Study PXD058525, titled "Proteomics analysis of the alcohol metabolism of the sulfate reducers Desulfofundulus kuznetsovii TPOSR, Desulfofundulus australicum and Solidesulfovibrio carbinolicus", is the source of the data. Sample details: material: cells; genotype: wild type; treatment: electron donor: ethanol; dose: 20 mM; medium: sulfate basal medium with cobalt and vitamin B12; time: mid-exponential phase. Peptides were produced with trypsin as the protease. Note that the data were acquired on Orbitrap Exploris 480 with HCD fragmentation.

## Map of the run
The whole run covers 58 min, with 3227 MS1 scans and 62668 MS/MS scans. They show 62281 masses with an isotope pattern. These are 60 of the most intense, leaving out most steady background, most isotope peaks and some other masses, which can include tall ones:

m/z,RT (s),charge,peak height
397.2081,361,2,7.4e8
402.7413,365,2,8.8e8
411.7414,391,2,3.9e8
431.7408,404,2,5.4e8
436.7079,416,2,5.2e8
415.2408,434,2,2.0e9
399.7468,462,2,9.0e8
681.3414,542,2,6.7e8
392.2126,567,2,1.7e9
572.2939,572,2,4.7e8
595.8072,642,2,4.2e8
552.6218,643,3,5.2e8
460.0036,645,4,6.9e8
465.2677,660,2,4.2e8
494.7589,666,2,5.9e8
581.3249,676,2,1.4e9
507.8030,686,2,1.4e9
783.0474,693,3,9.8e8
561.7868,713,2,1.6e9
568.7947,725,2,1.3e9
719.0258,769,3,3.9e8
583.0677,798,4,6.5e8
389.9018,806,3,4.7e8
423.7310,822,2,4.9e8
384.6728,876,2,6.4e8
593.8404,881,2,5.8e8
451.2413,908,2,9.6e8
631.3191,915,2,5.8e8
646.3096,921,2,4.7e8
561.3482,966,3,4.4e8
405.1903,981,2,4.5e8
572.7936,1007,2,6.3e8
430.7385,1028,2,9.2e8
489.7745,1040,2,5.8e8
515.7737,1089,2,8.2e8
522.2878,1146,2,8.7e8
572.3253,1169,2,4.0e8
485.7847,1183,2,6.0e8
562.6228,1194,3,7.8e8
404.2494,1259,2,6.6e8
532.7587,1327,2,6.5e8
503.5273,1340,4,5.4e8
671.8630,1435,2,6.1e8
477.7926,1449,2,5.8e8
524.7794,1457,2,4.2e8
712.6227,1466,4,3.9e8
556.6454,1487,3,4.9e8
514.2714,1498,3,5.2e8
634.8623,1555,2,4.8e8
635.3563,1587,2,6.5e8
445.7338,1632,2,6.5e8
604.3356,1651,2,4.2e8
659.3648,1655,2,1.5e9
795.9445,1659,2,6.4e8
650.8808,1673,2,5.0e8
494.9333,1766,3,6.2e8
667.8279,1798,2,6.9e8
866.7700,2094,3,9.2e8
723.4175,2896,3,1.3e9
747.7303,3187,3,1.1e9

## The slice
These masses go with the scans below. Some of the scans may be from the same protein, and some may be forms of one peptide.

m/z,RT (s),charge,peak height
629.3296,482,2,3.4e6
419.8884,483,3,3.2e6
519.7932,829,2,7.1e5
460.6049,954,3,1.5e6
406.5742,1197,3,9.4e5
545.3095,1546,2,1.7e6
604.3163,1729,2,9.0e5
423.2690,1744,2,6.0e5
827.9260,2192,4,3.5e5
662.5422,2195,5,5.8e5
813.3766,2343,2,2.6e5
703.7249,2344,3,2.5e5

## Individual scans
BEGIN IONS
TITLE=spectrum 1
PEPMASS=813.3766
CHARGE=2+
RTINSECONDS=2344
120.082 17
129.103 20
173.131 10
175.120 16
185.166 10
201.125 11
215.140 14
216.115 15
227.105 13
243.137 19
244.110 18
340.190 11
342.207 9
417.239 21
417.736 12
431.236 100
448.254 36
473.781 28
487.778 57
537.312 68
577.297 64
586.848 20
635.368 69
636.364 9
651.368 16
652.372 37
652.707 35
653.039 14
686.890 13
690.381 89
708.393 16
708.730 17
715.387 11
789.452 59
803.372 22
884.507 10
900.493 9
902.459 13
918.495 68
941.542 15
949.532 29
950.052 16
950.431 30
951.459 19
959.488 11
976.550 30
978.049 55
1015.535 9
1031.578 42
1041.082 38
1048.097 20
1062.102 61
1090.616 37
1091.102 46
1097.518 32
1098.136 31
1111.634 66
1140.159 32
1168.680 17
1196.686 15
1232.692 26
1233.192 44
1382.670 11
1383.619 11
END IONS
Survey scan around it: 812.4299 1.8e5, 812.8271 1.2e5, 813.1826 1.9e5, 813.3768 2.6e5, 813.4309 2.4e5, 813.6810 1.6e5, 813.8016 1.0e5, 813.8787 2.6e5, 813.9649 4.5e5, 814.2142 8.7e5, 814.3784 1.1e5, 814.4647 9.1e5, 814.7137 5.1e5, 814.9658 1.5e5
Suggested sequence: GWGDLFFENEANAR (prob. 90%)
Assigned peaks:
120.082 immonium F
175.120 y1
216.115 a2
244.110 b2
431.236 y4
803.372 y7
950.431 y8
1097.518 y9
1382.670 y12
Further peaks fit a co-eluting peptide: VLREHPEIVVEAIRQQGPAVLEVIETTAR [z=4] - y4 448.254, y5 577.297, b5 635.368, y6 690.381, y7 789.452, y8 918.495, y9 1031.578

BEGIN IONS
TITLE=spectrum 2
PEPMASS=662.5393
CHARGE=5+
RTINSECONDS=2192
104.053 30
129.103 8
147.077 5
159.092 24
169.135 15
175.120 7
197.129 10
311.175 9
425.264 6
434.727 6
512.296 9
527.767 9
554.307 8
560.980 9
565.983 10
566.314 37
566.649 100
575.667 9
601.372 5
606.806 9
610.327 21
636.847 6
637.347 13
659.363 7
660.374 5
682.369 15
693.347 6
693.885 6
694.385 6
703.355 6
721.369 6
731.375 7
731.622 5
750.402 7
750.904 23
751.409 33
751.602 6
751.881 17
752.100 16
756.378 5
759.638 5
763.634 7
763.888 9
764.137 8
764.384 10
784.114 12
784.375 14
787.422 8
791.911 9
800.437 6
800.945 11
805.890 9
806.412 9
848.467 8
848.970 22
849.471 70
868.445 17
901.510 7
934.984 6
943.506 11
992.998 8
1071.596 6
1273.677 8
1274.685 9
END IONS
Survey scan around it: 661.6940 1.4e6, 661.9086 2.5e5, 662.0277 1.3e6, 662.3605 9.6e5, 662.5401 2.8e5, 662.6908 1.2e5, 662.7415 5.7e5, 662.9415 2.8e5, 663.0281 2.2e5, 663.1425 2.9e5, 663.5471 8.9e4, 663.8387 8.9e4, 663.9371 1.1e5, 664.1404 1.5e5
Suggested sequence: SGLELVQHRYEKEDLADISAWWQEHLR (prob. 90%)
Assigned peaks:
159.092 immonium W
175.120 y1
425.264 y3
434.727 y6(2+)
527.767 y7(2+)
554.307 y4
606.806 y9(2+)
682.369 y5
756.378 y12(2+)
868.445 y6
934.984 b16(2+)

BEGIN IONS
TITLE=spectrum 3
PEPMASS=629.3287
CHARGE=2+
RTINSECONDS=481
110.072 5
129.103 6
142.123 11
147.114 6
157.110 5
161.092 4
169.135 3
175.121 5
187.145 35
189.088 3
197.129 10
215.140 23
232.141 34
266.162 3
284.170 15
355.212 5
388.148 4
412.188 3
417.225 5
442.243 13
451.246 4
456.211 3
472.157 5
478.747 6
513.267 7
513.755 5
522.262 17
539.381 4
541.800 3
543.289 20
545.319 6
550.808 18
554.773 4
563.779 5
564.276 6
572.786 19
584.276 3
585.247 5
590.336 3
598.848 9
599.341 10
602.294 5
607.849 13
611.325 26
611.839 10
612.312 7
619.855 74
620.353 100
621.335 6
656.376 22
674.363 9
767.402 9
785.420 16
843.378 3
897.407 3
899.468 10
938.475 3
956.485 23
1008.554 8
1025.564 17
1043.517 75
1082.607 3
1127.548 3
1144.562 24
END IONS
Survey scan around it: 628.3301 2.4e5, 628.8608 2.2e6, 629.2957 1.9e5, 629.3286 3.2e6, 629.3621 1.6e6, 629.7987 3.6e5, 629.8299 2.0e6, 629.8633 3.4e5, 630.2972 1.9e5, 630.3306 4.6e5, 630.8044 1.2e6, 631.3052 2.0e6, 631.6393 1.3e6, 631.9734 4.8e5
Suggested sequence: ITSGNELTSAHK (prob. 99%)
Assigned peaks:
110.072 immonium H
129.103 y1-H2O
147.114 y1
161.092 int TS-CO
187.145 a2
189.088 int TS
197.129 b2-H2O
215.140 b2
266.162 y2-H2O
284.170 y2
355.212 y3
388.148 int SGNE
442.243 y4
456.211 b5-NH3
478.747 y9(2+)
522.262 y10(2+)
543.289 y5
563.779 y11-H2O(2+)
564.276 y11-NH3(2+)
572.786 y11(2+)
584.276 b6-H2O
656.376 y6
767.402 y7-H2O
785.420 y7
899.468 y8
938.475 y9-H2O
956.485 y9
1043.517 y10
1127.548 y11-NH3
1144.562 y11

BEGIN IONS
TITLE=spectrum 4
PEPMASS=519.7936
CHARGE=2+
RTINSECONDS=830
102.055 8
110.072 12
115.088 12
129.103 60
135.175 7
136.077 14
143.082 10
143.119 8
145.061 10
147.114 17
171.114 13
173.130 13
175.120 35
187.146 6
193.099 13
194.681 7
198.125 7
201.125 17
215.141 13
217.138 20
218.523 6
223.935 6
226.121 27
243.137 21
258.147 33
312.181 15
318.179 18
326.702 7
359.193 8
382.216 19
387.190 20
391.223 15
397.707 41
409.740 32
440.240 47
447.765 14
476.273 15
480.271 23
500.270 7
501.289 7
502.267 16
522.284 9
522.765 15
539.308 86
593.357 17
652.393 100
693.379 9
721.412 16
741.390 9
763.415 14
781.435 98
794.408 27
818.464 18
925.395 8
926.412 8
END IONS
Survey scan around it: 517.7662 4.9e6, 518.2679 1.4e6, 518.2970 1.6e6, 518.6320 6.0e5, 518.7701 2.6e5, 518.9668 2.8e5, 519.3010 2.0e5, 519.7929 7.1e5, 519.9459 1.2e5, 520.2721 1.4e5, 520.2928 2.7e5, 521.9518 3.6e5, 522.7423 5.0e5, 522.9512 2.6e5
Suggested sequence: SGLELVQHR (prob. 99%)
Assigned peaks:
102.055 immonium E
110.072 immonium H
143.119 int GL-CO
145.061 b2
171.114 int GL
175.120 y1
215.141 int LE-CO
243.137 int LE
258.147 b3
312.181 y2
326.702 y5(2+)
359.193 a4
382.216 y6-H2O(2+)
387.190 b4
391.223 y6(2+)
440.240 y3
447.765 y7(2+)
476.273 y8(2+)
500.270 b5
522.284 y4-NH3
539.308 y4
652.393 y5
781.435 y6

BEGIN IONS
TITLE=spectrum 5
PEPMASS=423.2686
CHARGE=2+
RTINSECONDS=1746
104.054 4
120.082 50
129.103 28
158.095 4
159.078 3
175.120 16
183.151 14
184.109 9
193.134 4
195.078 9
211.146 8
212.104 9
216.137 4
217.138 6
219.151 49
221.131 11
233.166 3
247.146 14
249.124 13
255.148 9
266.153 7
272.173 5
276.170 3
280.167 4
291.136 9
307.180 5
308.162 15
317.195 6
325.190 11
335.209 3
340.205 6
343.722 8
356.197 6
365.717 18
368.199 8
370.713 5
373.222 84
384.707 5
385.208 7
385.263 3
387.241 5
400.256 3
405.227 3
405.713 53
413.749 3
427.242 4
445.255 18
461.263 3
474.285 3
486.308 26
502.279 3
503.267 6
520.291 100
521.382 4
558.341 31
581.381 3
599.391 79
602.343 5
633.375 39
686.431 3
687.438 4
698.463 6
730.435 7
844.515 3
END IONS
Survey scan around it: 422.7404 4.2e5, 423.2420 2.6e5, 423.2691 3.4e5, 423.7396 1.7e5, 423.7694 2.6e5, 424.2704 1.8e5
Suggested sequence: FVLTIPR (prob. 99%)
Assigned peaks:
120.082 immonium F
158.095 y1-NH3
175.120 y1
219.151 a2
247.146 b2
255.148 y2-NH3
272.173 y2
385.263 y3
486.308 y4
581.381 y5-H2O
599.391 y5
698.463 y6

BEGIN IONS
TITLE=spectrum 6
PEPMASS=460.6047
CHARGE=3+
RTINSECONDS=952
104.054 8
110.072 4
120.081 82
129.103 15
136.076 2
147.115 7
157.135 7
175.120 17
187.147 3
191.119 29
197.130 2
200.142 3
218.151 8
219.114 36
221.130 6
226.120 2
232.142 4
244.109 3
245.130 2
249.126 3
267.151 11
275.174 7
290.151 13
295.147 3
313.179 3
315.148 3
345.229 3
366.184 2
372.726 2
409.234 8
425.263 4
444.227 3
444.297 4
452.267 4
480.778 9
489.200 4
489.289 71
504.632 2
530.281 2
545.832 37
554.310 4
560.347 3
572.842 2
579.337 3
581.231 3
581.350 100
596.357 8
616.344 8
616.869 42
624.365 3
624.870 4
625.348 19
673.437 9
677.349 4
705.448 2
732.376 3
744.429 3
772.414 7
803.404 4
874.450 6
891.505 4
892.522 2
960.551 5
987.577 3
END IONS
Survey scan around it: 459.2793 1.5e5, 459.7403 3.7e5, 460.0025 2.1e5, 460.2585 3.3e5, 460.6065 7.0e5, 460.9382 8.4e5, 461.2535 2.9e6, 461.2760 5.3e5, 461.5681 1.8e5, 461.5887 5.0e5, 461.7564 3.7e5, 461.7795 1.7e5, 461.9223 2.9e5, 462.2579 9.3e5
Suggested sequence: FAALGPARPQPVR (prob. 99%)
Assigned peaks:
120.081 immonium F
175.120 y1
191.119 a2
197.130 int PV
219.114 b2
226.120 int PQ
290.151 b3
452.267 y8-NH3(2+)
480.778 y9-NH3(2+)
489.289 y9(2+)
545.832 y10(2+)
572.842 y11-NH3(2+)
581.350 y11(2+)
596.357 y5
616.869 y12(2+)
960.551 y9-NH3
Further peaks fit a co-eluting peptide: FFAEHIR [z=2] - b2 295.147, b3 366.184, y3 425.263, y4 554.310, y5 625.348, y6 772.414

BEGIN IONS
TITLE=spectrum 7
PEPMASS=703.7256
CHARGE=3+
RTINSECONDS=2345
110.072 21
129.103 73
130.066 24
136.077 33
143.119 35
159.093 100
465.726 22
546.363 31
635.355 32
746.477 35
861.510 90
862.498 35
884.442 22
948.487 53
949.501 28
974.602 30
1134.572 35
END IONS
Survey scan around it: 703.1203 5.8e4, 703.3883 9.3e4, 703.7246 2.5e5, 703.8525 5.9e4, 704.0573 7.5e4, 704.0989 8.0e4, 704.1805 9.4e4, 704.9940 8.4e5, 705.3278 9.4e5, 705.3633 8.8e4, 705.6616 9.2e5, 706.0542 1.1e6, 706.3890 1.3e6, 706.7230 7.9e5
Suggested sequence: GLVHDLPSEWIDTVASKLK as its M+1 isotope (prob. 90%)
Assigned peaks:
110.072 immonium H
129.103 y1-H2O
143.119 a2
159.093 immonium W
546.363 y5
635.355 b6
746.477 y7
861.510 y8
948.487 b9
974.602 y9
1134.572 b10

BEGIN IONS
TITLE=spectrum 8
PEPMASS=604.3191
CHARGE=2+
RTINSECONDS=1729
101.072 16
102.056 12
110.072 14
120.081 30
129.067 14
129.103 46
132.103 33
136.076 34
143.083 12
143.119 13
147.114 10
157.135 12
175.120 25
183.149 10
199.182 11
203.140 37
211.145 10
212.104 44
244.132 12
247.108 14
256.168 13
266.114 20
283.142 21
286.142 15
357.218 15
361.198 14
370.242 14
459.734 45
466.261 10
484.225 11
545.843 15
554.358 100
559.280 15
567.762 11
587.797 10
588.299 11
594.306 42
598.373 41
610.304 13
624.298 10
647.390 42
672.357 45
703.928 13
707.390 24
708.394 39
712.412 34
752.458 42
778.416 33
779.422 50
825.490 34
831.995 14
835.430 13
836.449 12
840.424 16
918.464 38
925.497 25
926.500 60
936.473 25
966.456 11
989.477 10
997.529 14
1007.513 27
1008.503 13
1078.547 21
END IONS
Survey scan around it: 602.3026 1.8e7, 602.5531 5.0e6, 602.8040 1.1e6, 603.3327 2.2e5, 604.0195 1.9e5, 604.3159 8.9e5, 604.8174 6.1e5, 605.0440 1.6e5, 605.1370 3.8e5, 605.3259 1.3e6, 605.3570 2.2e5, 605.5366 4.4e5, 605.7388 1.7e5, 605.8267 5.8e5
Suggested sequence: NPAFAIGGFASR (prob. 99%)
Assigned peaks:
120.081 immonium F
175.120 y1
212.104 b2
266.114 b3-NH3
283.142 b3
484.225 b5-NH3
594.306 y6
707.390 y7
925.497 y9

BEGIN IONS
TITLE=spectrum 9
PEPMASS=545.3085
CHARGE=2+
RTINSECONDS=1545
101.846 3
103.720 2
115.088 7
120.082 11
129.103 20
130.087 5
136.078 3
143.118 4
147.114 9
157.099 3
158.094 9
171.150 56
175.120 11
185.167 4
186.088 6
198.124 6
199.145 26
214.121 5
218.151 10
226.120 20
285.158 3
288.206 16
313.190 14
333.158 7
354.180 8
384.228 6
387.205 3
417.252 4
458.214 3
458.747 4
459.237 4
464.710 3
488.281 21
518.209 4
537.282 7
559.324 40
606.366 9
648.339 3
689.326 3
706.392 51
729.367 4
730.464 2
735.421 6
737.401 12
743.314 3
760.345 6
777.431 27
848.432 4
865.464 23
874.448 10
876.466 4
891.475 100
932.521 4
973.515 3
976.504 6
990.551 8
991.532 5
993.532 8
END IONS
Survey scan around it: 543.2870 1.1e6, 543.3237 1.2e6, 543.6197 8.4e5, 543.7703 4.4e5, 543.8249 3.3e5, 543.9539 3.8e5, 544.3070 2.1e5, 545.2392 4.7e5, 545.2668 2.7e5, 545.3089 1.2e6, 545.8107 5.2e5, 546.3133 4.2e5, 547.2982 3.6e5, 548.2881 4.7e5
Suggested sequence: VVNAFAAELR (prob. 99%)
Assigned peaks:
120.082 immonium F
158.094 y1-NH3
171.150 a2
175.120 y1
186.088 int NA
199.145 b2
214.121 int VN
285.158 int VNA
288.206 y2
313.190 b3
333.158 int NAF
384.228 b4
417.252 y3
559.324 y5
706.392 y6
777.431 y7
874.448 y8-NH3
891.475 y8
973.515 y9-NH3
990.551 y9

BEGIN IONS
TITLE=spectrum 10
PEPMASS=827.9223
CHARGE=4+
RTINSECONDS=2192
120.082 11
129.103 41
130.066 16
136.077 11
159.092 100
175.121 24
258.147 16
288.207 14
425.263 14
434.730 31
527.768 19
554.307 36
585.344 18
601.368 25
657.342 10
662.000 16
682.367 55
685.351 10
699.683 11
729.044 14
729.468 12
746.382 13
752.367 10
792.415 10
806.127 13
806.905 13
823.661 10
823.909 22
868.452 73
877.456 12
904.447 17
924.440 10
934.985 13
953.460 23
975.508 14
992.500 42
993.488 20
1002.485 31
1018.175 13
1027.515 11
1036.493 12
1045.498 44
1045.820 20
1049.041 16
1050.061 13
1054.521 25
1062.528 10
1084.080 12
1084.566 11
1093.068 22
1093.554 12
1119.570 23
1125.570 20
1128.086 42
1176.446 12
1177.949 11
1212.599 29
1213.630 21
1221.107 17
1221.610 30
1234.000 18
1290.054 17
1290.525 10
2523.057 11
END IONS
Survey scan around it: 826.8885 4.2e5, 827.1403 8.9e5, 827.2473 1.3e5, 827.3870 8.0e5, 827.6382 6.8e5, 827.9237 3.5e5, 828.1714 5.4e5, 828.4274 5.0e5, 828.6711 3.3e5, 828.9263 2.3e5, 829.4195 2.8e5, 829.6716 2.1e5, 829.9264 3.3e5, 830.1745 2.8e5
The same neutral mass as scan 2, in a different charge state and at about the same time. The peaks in common include that scan's b16(2+), y1, y3, y4, y5, y6, y6(2+) and y7(2+).
Suggested sequence: SGLELVQHRYEKEDLADISAWWQEHLR (prob. 90%)
Assigned peaks:
136.077 immonium Y
159.092 immonium W
175.121 y1
258.147 b3
288.207 y2
425.263 y3
434.730 y6(2+)
527.768 y7(2+)
554.307 y4
662.000 b17(3+)
682.367 y5
699.683 b18(3+)
823.661 precursor-NH3(4+)
823.909 precursor-NH3(4+)+i
868.452 y6
934.985 b16(2+)
992.500 b17(2+)
1036.493 y7-H2O
1045.498 b26(3+)
1049.041 b18(2+)
1054.521 y7
1119.570 b20-NH3(2+)
1125.570 y8
1128.086 b20(2+)
1212.599 y9
1221.107 b21(2+)
1221.610 b21(2+)+i

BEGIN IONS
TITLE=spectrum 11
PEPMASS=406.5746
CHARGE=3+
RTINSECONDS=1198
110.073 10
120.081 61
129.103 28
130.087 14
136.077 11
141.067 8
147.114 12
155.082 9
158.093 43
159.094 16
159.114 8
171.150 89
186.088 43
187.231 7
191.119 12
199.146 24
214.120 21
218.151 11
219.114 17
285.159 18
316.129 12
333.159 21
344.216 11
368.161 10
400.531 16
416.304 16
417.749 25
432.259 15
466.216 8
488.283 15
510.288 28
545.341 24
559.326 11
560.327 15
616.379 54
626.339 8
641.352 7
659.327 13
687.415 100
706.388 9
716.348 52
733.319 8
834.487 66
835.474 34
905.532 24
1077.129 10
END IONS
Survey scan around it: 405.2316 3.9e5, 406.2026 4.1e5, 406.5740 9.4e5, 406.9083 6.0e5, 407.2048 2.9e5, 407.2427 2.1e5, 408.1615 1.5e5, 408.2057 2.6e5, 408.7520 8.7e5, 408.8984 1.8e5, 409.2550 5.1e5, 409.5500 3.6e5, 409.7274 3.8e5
Compared with scan 9, the neutral mass is about 128.10 Da heavier. Shared peaks include scan 9's b2. Moved by the same mass: that scan's y2 to 416.304 (y3 here), y3 to 545.341 (y4 here), y5 to 687.415 (y6 here), y6 to 834.487 (y7 here), y7 to 905.532 (y8 here).
Suggested sequence: VVNAFAAELRK (prob. 99%)
Assigned peaks:
120.081 immonium F
129.103 y1-H2O
130.087 y1-NH3
147.114 y1
158.093 int NA-CO
171.150 a2
186.088 int NA
191.119 int AF-CO
199.146 b2
214.120 int VN
219.114 int AF
285.159 int VNA
333.159 int NAF
344.216 y6(2+)
416.304 y3
417.749 y7(2+)
510.288 y9(2+)
545.341 y4
616.379 y5
687.415 y6
834.487 y7
905.532 y8

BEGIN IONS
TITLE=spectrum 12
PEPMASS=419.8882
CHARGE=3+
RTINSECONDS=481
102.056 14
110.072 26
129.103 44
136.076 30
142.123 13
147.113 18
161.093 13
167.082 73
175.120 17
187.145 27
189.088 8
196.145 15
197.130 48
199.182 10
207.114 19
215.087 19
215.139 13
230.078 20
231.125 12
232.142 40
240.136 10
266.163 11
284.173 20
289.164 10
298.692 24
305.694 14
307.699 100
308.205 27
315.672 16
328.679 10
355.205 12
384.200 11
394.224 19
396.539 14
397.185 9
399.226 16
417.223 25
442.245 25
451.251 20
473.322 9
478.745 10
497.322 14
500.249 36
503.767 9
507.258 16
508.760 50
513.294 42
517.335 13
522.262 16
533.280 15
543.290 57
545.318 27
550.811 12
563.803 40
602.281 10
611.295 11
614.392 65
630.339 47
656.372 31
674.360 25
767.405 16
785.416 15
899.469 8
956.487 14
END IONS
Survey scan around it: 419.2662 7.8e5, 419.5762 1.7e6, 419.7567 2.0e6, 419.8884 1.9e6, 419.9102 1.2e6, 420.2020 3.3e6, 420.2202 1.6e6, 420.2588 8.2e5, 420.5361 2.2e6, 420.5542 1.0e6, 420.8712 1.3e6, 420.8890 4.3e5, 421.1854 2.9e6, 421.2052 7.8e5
Same neutral mass as scan 3, at another charge and at about the same time. Shared peaks include that scan's y4, y5, y6, y7, y8, y9, y9(2+) and y10(2+).
Suggested sequence: ITSGNELTSAHK (prob. 99%)
Assigned peaks:
102.056 immonium E
110.072 immonium H
129.103 y1-H2O
147.113 y1
187.145 a2
197.130 b2-H2O
215.139 b2
266.163 y2-H2O
284.173 y2
355.205 y3
397.185 int TSAH
442.245 y4
478.745 y9(2+)
522.262 y10(2+)
543.290 y5
602.281 b6
656.372 y6
767.405 y7-H2O
785.416 y7
899.469 y8
956.487 y9

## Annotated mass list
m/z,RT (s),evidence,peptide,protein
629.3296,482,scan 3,ITSGNELTSAHK,Peptidase (A0A4P6I2Q2)
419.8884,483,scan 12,ITSGNELTSAHK,Peptidase (A0A4P6I2Q2)
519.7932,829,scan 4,SGLELVQHR,Peptidase (A0A4P6I2Q2)
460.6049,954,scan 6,FAALGPARPQPVR,histidine kinase (A0A4P6HLE4)
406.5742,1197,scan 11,VVNAFAAELRK,Peptidase (A0A4P6I2Q2)
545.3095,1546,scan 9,VVNAFAAELR,Peptidase (A0A4P6I2Q2)
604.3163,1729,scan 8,NPAFAIGGFASR,histidine kinase (A0A4P6HLE4)
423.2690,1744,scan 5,FVLTIPR,histidine kinase (A0A4P6HLE4)
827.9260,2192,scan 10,SGLELVQHRYEKEDLADISAWWQEHLR,Peptidase (A0A4P6I2Q2)
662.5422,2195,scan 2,SGLELVQHRYEKEDLADISAWWQEHLR,Peptidase (A0A4P6I2Q2)
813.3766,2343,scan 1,GWGDLFFENEANAR,histidine kinase (A0A4P6HLE4)
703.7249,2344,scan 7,GLVHDLPSEWIDTVASKLK as its M+1 isotope,Peptidase (A0A4P6I2Q2)

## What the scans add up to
- Scans 1, 5, 6 and 8: 4 peptides of histidine kinase (C3Y92_11470, A0A4P6HLE4, Solidesulfovibrio carbinolicus). These scans cover residues 51-64, 160-171, 206-218 and 353-359 of its 378 residues.
- Scans 2, 3, 4, 7, 9, 10, 11 and 12: 6 peptides of Peptidase (C3Y92_13140, A0A4P6I2Q2, Solidesulfovibrio carbinolicus). These scans cover residues 21-32, 78-88 and 196-241 of its 254 residues.